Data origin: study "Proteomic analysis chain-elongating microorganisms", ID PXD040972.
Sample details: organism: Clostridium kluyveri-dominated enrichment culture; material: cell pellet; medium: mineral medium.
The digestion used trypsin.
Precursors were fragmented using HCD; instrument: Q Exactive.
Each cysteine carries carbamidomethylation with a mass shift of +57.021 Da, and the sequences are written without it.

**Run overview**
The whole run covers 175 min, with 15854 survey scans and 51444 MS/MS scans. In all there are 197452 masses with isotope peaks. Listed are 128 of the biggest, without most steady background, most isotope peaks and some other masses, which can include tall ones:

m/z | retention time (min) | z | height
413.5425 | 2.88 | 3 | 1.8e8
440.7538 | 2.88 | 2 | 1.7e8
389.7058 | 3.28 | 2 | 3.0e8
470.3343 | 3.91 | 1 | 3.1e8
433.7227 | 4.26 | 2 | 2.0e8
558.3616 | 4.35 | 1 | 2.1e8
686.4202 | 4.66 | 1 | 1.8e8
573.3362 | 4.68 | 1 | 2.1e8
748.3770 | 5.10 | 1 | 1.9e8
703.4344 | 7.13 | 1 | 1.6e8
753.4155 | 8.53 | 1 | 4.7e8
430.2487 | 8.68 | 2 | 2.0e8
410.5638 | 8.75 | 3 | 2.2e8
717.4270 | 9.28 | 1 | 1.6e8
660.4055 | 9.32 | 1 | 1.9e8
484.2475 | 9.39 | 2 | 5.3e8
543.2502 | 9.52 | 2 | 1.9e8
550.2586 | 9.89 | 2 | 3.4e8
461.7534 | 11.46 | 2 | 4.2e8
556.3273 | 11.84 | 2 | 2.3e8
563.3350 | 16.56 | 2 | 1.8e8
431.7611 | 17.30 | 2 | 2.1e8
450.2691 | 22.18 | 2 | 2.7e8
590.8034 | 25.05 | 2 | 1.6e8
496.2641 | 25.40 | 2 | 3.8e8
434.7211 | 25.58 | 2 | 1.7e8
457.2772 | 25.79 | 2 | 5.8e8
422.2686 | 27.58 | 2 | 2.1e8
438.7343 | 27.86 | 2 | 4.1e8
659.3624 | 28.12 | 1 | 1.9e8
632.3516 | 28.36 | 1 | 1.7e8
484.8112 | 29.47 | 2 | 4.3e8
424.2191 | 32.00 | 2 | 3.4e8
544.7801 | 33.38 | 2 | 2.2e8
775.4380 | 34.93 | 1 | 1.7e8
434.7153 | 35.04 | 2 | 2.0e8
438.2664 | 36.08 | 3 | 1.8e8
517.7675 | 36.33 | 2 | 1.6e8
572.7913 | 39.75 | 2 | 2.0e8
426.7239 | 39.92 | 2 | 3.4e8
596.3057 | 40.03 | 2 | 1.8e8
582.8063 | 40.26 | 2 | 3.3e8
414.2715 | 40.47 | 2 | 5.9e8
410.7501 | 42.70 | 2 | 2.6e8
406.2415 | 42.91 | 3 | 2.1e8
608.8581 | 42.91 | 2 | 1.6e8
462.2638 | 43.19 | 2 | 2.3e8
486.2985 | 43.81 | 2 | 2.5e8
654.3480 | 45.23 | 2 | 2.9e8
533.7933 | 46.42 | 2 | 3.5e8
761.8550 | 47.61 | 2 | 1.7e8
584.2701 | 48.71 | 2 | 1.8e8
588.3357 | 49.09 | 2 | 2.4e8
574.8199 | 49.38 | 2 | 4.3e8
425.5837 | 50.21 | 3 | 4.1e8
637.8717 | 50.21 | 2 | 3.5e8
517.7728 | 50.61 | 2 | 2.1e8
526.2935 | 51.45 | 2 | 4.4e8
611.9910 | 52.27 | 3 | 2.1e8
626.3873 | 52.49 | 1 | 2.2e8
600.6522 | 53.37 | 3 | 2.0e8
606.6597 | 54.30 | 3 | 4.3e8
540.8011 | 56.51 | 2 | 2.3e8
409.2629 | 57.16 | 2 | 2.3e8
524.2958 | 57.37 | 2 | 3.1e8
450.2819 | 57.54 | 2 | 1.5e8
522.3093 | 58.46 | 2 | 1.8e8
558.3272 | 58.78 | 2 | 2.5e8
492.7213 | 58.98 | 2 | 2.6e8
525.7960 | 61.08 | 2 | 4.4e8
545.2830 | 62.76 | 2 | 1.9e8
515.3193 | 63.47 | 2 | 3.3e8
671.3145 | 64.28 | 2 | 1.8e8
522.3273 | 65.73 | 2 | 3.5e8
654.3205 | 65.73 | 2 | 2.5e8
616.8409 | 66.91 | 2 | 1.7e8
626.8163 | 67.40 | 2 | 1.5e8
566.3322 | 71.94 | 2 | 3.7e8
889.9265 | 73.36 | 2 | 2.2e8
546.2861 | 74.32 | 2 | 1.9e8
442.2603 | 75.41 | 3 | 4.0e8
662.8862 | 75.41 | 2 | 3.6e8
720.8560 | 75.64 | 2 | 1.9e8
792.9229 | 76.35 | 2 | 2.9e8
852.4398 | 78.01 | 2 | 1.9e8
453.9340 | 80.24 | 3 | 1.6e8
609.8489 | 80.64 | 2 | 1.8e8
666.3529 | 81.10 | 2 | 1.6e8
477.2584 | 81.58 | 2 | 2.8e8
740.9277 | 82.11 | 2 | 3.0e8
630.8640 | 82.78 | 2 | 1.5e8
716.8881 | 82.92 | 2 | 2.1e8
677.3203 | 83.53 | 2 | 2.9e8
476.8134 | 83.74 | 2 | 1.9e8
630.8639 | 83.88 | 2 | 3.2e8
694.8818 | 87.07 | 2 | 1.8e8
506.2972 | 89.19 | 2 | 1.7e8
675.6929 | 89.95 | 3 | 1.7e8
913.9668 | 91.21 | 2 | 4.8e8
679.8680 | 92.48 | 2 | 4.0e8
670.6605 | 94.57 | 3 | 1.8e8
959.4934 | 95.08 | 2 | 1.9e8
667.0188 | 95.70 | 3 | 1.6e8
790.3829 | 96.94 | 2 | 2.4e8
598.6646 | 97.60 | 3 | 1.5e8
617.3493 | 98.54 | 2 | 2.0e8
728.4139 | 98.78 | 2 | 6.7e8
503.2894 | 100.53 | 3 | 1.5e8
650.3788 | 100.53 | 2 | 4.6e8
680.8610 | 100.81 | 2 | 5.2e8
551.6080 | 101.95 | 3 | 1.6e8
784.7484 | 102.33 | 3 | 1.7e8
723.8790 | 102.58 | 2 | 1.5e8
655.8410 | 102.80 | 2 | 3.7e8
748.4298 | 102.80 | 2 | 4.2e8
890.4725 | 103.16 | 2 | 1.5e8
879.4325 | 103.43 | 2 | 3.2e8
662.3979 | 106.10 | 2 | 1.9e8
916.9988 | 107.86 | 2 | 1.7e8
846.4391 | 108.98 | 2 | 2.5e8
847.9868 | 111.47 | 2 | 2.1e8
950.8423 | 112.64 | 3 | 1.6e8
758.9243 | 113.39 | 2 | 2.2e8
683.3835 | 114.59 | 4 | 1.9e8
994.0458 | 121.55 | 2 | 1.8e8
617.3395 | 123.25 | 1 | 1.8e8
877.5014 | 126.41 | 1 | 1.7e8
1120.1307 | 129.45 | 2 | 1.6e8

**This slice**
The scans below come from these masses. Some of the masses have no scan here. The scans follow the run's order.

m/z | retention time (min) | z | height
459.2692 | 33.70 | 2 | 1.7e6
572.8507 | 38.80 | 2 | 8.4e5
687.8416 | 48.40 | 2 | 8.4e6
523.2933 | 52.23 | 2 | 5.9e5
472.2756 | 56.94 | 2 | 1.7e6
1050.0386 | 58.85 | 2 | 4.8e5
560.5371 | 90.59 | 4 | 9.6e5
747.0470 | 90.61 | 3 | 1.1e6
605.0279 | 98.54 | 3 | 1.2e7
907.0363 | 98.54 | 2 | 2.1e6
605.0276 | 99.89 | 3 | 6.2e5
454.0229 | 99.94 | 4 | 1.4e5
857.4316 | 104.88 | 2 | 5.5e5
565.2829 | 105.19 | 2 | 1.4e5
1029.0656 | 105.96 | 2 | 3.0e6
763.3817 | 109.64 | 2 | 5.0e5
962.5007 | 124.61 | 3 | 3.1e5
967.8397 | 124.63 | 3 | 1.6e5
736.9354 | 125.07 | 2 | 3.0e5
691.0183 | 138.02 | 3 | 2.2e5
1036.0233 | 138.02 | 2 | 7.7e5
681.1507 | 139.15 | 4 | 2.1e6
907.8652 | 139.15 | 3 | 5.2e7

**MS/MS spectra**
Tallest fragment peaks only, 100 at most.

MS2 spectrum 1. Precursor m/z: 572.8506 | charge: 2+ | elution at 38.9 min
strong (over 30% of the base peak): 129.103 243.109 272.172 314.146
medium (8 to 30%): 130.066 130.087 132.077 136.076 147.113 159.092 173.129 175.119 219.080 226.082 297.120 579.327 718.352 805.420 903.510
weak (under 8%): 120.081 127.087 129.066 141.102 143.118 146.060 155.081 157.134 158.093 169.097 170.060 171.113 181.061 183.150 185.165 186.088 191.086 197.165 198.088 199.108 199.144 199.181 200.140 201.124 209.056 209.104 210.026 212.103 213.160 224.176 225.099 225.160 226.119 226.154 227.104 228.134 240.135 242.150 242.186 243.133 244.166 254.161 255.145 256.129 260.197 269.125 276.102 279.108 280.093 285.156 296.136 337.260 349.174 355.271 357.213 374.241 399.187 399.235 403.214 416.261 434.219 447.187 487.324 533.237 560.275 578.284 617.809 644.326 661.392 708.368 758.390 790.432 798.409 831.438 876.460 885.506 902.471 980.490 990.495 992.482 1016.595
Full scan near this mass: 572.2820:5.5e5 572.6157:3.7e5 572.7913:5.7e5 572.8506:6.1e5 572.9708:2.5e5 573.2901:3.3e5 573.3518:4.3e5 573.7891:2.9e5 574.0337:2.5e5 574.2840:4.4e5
First choice: KLIESSINIK
Probability: 0.90
Ion assignments: y1-H2O 129.103, y1-NH3 130.087, y1 147.113, b2-H2O 224.176, b2-NH3 225.160, b2 242.186, y2 260.197, b3-H2O 337.260, b3 355.271, y3-NH3 357.213, y3 374.241, y4 487.324, y6 661.392, y7 790.432, b8 885.506, y8 903.510, y9 1016.595

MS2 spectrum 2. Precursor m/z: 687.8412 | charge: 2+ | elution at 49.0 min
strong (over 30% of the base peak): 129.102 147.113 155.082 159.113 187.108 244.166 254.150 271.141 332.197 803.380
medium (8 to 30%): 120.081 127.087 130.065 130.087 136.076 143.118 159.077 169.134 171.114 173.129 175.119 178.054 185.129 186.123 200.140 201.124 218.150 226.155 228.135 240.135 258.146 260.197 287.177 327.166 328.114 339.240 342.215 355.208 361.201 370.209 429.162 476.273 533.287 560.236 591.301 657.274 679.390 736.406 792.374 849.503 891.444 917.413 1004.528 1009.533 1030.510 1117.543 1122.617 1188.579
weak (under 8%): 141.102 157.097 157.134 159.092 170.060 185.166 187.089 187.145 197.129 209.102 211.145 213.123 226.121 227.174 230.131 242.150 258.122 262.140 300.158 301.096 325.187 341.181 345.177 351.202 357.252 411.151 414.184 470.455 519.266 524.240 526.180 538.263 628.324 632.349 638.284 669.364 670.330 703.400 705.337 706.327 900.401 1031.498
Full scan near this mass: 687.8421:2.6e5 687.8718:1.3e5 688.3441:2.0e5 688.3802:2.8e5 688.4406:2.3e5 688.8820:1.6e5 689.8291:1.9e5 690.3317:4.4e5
First choice: SVASLNPDDTIDK
Probability: 0.99
Ion assignments: y1-H2O 129.102, y1-NH3 130.087, y1 147.113, a2 159.113, b2 187.108, b3-H2O 240.135, b3 258.146, y2 262.140, LNP internal 325.187, b4-H2O 327.166, PDD internal 328.114, b4 345.177, PDDT internal 429.162, y4 476.273, y5 591.301, PDDTID internal 657.274, b7 669.364, y6 706.327, y7 803.380, y8-NH3 900.401, y9 1030.510, y10 1117.543, y11 1188.579
Likely interfering peptide: GPVICIGPNIHAK [z=2] - b2 155.082, y2 218.150, b3 254.150, y3 355.208, y6 679.390, y8 849.503, y9 1009.533, y10 1122.617

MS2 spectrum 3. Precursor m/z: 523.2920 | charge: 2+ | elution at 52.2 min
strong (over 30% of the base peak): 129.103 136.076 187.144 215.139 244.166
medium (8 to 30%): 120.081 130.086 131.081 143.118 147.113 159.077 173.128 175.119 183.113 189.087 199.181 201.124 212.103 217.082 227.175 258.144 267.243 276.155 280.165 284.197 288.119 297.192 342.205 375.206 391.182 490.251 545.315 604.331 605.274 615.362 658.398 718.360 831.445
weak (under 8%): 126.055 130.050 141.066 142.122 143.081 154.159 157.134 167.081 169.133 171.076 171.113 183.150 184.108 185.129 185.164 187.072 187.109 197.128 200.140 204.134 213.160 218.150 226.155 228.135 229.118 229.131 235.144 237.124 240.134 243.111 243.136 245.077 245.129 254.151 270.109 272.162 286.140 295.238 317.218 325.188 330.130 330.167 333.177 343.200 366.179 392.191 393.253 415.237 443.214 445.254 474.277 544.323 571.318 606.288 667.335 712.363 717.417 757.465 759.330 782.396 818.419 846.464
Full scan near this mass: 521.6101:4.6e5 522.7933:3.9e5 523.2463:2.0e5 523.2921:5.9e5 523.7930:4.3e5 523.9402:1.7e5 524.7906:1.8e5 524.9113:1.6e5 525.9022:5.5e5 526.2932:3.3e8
First choice: TIIIDVDEK
Probability: 0.99
Ion assignments: y1-H2O 129.103, y1-NH3 130.086, y1 147.113, a2 187.144, b2-H2O 197.128, b2 215.139, y2-H2O 258.144, y2 276.155, DVD internal 330.130, IID internal 342.205, y3 391.182, IDVD internal 443.214, y4 490.251, y5 605.274, y6 718.360, y7 831.445

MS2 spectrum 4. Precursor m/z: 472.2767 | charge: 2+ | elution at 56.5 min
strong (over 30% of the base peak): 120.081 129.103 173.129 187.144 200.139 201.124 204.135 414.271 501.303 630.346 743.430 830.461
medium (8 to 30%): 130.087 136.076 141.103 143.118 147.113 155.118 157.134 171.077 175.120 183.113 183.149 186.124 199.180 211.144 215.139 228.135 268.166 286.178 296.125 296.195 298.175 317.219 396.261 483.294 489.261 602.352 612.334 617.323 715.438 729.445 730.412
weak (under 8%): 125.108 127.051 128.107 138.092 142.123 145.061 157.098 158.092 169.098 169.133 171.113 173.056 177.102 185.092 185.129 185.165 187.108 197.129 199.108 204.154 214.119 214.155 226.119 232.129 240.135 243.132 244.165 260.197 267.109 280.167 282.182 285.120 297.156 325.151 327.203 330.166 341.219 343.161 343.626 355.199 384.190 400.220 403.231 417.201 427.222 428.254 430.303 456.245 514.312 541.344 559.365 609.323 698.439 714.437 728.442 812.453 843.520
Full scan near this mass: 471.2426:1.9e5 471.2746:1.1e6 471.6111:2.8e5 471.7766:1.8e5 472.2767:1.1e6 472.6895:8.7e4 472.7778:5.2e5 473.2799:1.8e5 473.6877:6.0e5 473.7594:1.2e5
First choice: ISIESPLGK
Probability: 0.99
Ion assignments: y1-H2O 129.103, y1-NH3 130.087, LG-CO internal 143.118, y1 147.113, SP-CO internal 157.098, LG internal 171.113, a2 173.129, b2-H2O 183.113, PL-CO internal 183.149, SP internal 185.092, y2-H2O 186.124, y2-NH3 187.108, b2 201.124, y2 204.135, PL internal 211.144, IE-CO internal 215.139, IE internal 243.132, PLG internal 268.166, SPL-H2O internal 280.167, b3-H2O 296.195, SPL internal 298.175, y3 317.219, SIE internal 330.166, SPLG internal 355.199, y4-H2O 396.261, y4 414.271, SIES internal 417.201, IESP internal 427.222, y5-H2O 483.294, y5 501.303, b6-H2O 609.323, y6-H2O 612.334, y6 630.346, y7 743.430, y8-H2O 812.453, y8 830.461

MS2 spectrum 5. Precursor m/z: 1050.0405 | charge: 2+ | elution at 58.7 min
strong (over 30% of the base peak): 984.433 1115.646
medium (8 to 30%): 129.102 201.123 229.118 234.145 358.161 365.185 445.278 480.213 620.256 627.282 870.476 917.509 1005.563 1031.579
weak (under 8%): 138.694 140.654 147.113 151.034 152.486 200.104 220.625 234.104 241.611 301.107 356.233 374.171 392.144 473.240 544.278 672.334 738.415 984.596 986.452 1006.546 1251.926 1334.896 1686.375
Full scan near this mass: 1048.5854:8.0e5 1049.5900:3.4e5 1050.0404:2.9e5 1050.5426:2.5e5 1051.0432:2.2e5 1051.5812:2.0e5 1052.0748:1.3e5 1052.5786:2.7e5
First choice: unknown

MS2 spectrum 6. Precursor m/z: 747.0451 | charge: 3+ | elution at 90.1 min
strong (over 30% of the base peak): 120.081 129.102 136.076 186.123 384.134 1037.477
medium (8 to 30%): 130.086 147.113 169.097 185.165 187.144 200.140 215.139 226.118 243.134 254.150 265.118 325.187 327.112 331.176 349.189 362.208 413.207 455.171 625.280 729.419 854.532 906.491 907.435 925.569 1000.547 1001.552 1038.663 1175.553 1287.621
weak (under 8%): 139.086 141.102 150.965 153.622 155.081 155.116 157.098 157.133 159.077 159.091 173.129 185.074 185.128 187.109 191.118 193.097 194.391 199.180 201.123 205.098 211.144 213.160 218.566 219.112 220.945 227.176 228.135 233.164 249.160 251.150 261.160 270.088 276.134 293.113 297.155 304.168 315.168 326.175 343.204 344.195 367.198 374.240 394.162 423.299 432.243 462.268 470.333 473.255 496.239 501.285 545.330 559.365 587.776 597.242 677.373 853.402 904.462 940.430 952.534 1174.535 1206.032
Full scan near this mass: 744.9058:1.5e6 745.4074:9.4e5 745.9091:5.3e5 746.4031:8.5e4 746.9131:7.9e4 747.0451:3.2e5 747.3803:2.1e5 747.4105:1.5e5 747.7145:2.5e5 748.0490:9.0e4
First choice: GKYETIFILHPSLDEEGYK
Probability: 0.99
Ion assignments: imm. F 120.081, y1-H2O 129.102, y1-NH3 130.086, imm. Y 136.076, y1 147.113, b2-NH3 169.097, b2 186.123, b3-H2O 331.176, TIF-H2O internal 344.195, b3 349.189, TIF internal 362.208, y3 367.198, YET internal 394.162, y4 496.239, y10²⁺ 587.776, y5 625.280, y7 853.402, y8 940.430, y9 1037.477, y10 1174.535, y11 1287.621

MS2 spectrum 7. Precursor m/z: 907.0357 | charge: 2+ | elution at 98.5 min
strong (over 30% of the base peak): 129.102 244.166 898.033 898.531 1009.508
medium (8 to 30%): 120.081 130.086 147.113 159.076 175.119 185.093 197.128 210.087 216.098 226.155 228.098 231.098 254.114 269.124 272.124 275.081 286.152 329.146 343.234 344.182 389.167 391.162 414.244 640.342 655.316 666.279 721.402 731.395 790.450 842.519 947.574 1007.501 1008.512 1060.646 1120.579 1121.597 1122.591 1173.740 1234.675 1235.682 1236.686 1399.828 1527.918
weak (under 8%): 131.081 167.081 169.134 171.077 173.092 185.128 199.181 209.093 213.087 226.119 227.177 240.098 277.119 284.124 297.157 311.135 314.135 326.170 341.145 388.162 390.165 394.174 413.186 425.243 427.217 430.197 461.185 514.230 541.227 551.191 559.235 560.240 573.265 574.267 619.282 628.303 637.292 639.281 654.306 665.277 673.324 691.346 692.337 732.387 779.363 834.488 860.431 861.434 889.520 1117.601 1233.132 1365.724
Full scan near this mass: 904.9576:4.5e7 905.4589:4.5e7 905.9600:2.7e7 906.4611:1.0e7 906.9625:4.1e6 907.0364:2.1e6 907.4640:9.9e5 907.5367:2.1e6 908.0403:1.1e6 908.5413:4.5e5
First choice: ERKPEILLIGATFIGR
Probability: 0.99
Ion assignments: imm. F 120.081, y1 175.119, b2-NH3 269.124, b2 286.152, b3 414.244, b5 640.342, y7 721.402, y8 834.488, y15²⁺ 842.519, prec-H2O²⁺ 898.033, prec-NH3²⁺ 898.531, y9 947.574, y10 1060.646, y11 1173.740, y13 1399.828, y14 1527.918

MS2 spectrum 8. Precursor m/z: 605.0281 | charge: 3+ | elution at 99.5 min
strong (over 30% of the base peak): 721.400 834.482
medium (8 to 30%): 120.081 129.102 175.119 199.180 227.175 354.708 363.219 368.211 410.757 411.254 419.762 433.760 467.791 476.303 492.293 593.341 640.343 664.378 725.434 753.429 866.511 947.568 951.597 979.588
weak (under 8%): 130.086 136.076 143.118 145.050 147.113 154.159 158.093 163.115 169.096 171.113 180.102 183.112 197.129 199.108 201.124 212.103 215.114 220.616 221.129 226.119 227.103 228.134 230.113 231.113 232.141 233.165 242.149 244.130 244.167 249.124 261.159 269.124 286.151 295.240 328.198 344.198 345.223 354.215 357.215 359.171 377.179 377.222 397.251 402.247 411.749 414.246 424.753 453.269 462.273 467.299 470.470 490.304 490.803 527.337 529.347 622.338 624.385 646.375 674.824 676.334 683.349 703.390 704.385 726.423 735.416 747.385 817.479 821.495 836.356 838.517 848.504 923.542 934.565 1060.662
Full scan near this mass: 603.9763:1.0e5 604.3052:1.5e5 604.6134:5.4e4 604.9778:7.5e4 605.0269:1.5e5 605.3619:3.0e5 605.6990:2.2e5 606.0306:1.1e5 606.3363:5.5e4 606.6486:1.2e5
The same neutral mass as scan 7, in a different charge state. The peaks in common include scan 7's b2, b3, b5, y1, y7, y8, y9 and y10.
First choice: ERKPEILLIGATFIGR
Probability: 0.99
Ion assignments: imm. F 120.081, IG-CO internal 143.118, y1-NH3 158.093, IG internal 171.113, y1 175.119, PE-CO internal 199.108, IL-CO internal 199.180, GAT-H2O internal 212.103, y2-NH3 215.114, TF-CO internal 221.129, PE internal 227.103, IL internal 227.175, GAT internal 230.113, TF-H2O internal 231.113, y2 232.141, FI-CO internal 233.165, IGA internal 242.149, TF internal 249.124, FI internal 261.159, b2-NH3 269.124, b2 286.151, y3-NH3 328.198, y3 345.223, b6-H2O²⁺ 368.211, b3 414.246, b7-H2O²⁺ 424.753, b7²⁺ 433.760, PEIL internal 453.269, b8²⁺ 490.304, b8²⁺+i 490.803, y4 492.293, y5 593.341, b5-H2O 622.338, b5 640.343, y6-H2O 646.375, y6 664.378, y7-H2O 703.390, y7 721.400, a6 725.434, b13-NH3²⁺ 726.423, b6-H2O 735.416, b6 753.429, y8 834.482, a7 838.517, b7-H2O 848.504, b7 866.511, y9 947.568, a8 951.597, b8 979.588, y10 1060.662

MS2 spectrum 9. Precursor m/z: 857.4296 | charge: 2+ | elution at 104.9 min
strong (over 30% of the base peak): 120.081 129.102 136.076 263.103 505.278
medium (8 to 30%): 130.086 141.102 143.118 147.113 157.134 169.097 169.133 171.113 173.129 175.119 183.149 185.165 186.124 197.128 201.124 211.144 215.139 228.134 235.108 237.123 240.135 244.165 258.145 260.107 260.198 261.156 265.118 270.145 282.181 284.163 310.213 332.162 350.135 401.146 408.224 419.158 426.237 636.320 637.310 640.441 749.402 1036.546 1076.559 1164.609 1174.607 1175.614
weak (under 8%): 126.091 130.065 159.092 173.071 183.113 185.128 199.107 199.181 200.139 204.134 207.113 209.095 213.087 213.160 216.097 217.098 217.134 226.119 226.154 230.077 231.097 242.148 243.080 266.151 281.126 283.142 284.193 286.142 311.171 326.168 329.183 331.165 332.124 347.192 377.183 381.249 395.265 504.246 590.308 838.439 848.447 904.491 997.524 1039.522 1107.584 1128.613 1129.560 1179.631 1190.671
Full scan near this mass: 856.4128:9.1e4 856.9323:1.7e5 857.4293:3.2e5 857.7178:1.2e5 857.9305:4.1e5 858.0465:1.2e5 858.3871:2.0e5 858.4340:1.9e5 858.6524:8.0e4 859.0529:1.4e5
First choice: FDSSIGASTVLMPFGGK
Probability: 0.99
Ion assignments: imm. F 120.081, y1-H2O 129.102, y1-NH3 130.086, y1 147.113, y2-H2O 186.124, y2 204.134, GAS internal 216.097, a2 235.108, SIG-H2O internal 240.135, IGA internal 242.148, SIG internal 258.145, y3 261.156, b2 263.103, SIGA internal 329.183, b3-H2O 332.124, b3 350.135, y4 408.224, b4-H2O 419.158, y5 505.278, y6 636.320, y7 749.402, y10 1036.546, y11 1107.584, y12 1164.609

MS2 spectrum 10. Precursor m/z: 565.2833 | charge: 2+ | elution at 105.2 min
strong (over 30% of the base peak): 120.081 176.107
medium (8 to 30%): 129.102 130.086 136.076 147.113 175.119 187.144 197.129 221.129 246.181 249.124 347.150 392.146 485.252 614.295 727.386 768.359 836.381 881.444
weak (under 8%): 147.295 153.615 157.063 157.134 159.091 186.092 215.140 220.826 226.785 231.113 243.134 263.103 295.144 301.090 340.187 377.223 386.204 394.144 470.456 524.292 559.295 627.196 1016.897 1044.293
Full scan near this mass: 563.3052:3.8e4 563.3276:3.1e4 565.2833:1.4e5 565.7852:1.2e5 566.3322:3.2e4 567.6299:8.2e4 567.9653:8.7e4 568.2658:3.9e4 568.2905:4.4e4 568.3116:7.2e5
First choice: FTIEDFMVK
Probability: 0.99
Ion assignments: imm. F 120.081, y1-H2O 129.102, y1-NH3 130.086, y1 147.113, TI-CO internal 187.144, TI-H2O internal 197.129, TI internal 215.140, a2 221.129, b2-H2O 231.113, IE internal 243.134, y2 246.181, b2 249.124, DF internal 263.103, y3 377.223, EDF internal 392.146, DFM internal 394.144, y4 524.292, y6 768.359, y7 881.444

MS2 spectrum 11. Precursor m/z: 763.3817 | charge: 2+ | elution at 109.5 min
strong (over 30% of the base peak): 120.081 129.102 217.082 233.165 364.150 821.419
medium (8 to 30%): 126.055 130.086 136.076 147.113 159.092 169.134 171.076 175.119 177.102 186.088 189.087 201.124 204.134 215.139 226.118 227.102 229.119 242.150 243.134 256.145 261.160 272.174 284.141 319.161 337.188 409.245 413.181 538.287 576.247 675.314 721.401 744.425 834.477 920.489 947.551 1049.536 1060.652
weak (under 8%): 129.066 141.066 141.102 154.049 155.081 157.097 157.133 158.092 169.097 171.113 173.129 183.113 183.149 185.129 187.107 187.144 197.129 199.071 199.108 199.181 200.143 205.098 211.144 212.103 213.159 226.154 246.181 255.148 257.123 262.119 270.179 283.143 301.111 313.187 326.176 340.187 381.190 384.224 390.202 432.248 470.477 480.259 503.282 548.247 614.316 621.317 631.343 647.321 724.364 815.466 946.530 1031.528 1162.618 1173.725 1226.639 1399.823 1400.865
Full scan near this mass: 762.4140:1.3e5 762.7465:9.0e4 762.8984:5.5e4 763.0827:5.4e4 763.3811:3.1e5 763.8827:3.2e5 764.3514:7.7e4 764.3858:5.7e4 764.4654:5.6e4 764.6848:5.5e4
First choice: SEFIEVPWEYVK
Probability: 0.99
Ion assignments: imm. F 120.081, y1-H2O 129.102, y1-NH3 130.086, imm. Y 136.076, y1 147.113, imm. W 159.092, a2 189.087, b2-H2O 199.071, b2 217.082, y2 246.181, b3 364.150, EFI internal 390.202, y3 409.245, PWE internal 413.181, y4 538.287, PWEY internal 576.247, PWEYV internal 675.314, y5 724.364, y6 821.419, y7 920.489, y8-H2O 1031.528, y8 1049.536, y9 1162.618

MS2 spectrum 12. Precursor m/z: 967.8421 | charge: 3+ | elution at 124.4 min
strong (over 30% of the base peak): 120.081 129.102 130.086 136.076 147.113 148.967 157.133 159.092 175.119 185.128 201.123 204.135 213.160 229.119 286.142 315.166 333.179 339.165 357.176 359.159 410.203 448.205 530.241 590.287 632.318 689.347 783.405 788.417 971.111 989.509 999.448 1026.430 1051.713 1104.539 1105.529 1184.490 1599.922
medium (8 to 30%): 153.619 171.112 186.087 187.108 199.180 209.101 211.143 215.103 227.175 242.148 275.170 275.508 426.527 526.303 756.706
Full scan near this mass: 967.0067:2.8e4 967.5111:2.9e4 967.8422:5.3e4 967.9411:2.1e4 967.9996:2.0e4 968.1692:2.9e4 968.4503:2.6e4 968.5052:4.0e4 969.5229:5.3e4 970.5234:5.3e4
First choice: QGLGAPSTAIVSVGDVVEVGQM[Oxidation]VGAIDEGK selected as M+2
Probability: 0.80
Other possibilities: QGLGAP[Oxidation]STAIVSVGDVVEVGQMVGAIDEGK selected as M+2 [0.10]; other [0.10]
Ion assignments (first sequence): y1-H2O 129.102, y1-NH3 130.086, y1 147.113, b2 186.087, y2-NH3 187.108, y2 204.135, LGA internal 242.148, PST internal 286.142, y3-H2O 315.166, y3 333.179, b4-NH3 339.165, APST internal 357.176, SVGD internal 359.159, b5-NH3 410.203, y4 448.205, y7 689.347, b9 783.405, y8 788.417

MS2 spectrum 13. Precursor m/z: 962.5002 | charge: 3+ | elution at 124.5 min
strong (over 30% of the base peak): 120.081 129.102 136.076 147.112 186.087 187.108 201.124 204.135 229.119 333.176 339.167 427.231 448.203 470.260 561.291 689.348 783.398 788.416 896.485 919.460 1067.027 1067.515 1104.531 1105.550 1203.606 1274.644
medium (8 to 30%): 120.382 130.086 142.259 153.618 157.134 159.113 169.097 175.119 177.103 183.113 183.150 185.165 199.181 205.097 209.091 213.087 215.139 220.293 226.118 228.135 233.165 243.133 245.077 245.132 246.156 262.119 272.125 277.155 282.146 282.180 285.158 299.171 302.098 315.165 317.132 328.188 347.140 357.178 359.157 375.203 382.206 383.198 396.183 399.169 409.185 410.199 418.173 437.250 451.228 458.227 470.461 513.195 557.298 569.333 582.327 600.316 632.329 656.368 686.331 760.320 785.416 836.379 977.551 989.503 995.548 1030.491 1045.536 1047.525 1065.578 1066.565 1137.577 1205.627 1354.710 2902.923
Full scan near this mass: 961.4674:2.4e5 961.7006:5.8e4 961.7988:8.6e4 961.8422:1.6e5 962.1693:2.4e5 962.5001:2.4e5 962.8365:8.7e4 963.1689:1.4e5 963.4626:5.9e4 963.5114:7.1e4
First choice: QGLGAPSTAIVSVGDVVEVGQMVGAIDEGK selected as M+2
Probability: 0.99
Ion assignments: y1-H2O 129.102, y1-NH3 130.086, y1 147.112, AP internal 169.097, b2 186.087, y2-NH3 187.108, VE-CO internal 201.124, y2 204.135, GAP internal 226.118, GLG internal 228.135, VE internal 229.119, DE internal 245.077, VGD internal 272.125, b3-NH3 282.146, VGQ internal 285.158, b3 299.171, DEG internal 302.098, y3-H2O 315.165, VVE internal 328.188, y3 333.176, b4-NH3 339.167, APST internal 357.178, SVGD internal 359.157, b5-NH3 410.199, b5 427.231, y4 448.203, y9-H2O²⁺ 451.228, PSTAI internal 470.260, y5 561.291, PSTAIV internal 569.333, y6 632.329, y7 689.348, b9 783.398, y8 788.416, b10 896.485, y9 919.460, b11-H2O 977.551, b11 995.548, y10-NH3 1030.491, y10 1047.525, y11 1104.531, y12 1203.606

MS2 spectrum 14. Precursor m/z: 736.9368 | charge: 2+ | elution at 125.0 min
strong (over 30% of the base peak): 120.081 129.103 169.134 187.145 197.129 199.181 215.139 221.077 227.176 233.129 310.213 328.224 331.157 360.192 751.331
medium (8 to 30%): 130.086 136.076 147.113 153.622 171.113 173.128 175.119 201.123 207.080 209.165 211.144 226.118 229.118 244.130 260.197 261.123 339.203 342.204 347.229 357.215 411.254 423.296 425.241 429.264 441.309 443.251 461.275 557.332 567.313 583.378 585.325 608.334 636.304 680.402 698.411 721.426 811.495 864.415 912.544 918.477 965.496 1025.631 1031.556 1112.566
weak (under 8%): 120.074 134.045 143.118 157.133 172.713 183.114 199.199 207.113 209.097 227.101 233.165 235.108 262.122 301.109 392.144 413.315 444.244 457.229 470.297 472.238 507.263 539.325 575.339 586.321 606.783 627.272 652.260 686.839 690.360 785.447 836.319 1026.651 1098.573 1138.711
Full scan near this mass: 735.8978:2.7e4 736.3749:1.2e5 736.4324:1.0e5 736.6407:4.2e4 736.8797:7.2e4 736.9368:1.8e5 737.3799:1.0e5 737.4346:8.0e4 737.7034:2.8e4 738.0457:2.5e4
First choice: IITLIDIDKLLSD selected as M+1
Probability: 0.99
Ion assignments: y1 134.045, a2 199.181, b2-H2O 209.165, y2 221.077, b2 227.176, b3-H2O 310.213, b3 328.224, LID internal 342.204, IDK internal 357.215, a4 413.315, b4-H2O 423.296, b4 441.309, TLID internal 443.251, IDID internal 457.229, IDKL internal 470.297, DIDK internal 472.238, y5-H2O 557.332, y5 575.339, y6 690.360, y7-H2O 785.447, y8 918.477, b9 1025.631, y9 1031.556, b10 1138.711

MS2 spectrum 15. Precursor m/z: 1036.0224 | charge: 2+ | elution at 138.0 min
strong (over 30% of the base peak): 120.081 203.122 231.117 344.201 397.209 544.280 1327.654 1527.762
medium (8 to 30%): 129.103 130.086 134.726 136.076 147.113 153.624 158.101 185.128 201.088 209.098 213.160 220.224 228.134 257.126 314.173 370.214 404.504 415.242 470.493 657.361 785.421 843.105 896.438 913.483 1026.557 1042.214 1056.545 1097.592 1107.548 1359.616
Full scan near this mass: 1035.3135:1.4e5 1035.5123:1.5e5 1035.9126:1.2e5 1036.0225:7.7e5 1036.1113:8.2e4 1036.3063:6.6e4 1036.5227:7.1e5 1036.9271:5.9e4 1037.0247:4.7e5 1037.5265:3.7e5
First choice: MVLAESIDDALQQIFSYK
Probability: 0.99
Ion assignments: imm. F 120.081, y1-H2O 129.103, y1-NH3 130.086, imm. Y 136.076, y1 147.113, LA internal 185.128, AE internal 201.088, a2 203.122, VL internal 213.160, b2 231.117, QQ internal 257.126, LAE internal 314.173, b3 344.201, y3 397.209, b4 415.242, b5 544.280, y5 657.361, y6 785.421, y7 913.483, y8 1026.557, y9 1097.592, y11 1327.654, b14 1527.762

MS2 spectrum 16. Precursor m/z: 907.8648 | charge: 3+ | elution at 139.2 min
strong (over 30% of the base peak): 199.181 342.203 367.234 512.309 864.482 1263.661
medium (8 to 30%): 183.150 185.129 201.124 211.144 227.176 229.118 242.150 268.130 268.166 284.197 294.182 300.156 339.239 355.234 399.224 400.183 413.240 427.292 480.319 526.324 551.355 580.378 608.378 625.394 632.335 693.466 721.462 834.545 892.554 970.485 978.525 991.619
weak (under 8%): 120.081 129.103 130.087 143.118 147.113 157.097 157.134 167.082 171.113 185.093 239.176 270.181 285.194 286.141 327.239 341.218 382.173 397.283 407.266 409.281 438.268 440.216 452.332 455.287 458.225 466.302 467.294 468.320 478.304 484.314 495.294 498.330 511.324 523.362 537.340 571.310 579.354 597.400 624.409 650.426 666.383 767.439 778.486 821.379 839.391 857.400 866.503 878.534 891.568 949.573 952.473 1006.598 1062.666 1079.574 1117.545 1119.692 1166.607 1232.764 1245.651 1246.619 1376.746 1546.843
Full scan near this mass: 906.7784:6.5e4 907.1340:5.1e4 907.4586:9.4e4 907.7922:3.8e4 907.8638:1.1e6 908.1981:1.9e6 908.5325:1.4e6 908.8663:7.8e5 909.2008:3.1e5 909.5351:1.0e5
First choice: LIDIAVPLGVIAGLIPSTNPTSTAIFK
Probability: 0.99
Ion assignments: imm. F 120.081, y1-H2O 129.103, y1-NH3 130.087, AV-CO internal 143.118, y1 147.113, GV internal 157.097, IA-CO internal 157.134, PS-H2O internal 167.082, AV internal 171.113, PL-CO internal 183.150, PS internal 185.093, IA internal 185.129, a2 199.181, ID-CO internal 201.124, PL internal 211.144, b2 227.176, ID internal 229.118, IAG internal 242.150, PST-H2O internal 268.130, AVP internal 268.166, LGV internal 270.181, IAV internal 284.197, PST internal 286.141, y2 294.182, DIA internal 300.156, GVIA internal 341.218, b3 342.203, IAGL internal 355.234, VPLG internal 367.234, DIAV internal 399.224, PSTN internal 400.183, y3 407.266, IDIA internal 413.240, a4 427.292, b4 455.287, PTSTA internal 458.225, y4 478.304, PLGVI internal 480.319, a5 498.330, b5 526.324, PLGVIA internal 551.355, PTSTAI internal 571.310, y5 579.354, a6 597.400, b6 625.394, y12²⁺ 632.335, y6 666.383, y7 767.439, y8 864.482, b9 892.554, y9 978.525, b10 991.619, y10 1079.574, y11 1166.607, b13 1232.764, y12-H2O 1245.651, y12 1263.661, y13 1376.746, y15 1546.843

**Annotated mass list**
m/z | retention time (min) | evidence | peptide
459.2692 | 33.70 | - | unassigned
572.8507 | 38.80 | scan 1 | KLIESSINIK
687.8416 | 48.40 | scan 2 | SVASLNPDDTIDK
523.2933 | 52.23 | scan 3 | TIIIDVDEK
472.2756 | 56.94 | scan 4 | ISIESPLGK
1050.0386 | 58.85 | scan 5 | unassigned
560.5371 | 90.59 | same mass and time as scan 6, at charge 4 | GKYETIFILHPSLDEEGYK
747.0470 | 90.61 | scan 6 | GKYETIFILHPSLDEEGYK
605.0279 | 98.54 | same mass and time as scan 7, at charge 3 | ERKPEILLIGATFIGR
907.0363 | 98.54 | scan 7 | ERKPEILLIGATFIGR
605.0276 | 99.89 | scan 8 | ERKPEILLIGATFIGR
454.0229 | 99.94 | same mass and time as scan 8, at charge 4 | ERKPEILLIGATFIGR
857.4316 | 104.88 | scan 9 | FDSSIGASTVLMPFGGK
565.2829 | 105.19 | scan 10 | FTIEDFMVK
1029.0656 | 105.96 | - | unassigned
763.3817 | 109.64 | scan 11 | SEFIEVPWEYVK
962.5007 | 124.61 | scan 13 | QGLGAPSTAIVSVGDVVEVGQMVGAIDEGK selected as M+2
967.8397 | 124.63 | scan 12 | QGLGAPSTAIVSVGDVVEVGQM[Oxidation]VGAIDEGK selected as M+2 (site uncertain)
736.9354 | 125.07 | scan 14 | IITLIDIDKLLSD selected as M+1
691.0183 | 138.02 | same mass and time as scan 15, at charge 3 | MVLAESIDDALQQIFSYK
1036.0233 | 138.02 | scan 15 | MVLAESIDDALQQIFSYK
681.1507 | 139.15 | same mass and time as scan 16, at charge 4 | LIDIAVPLGVIAGLIPSTNPTSTAIFK
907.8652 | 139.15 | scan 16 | LIDIAVPLGVIAGLIPSTNPTSTAIFK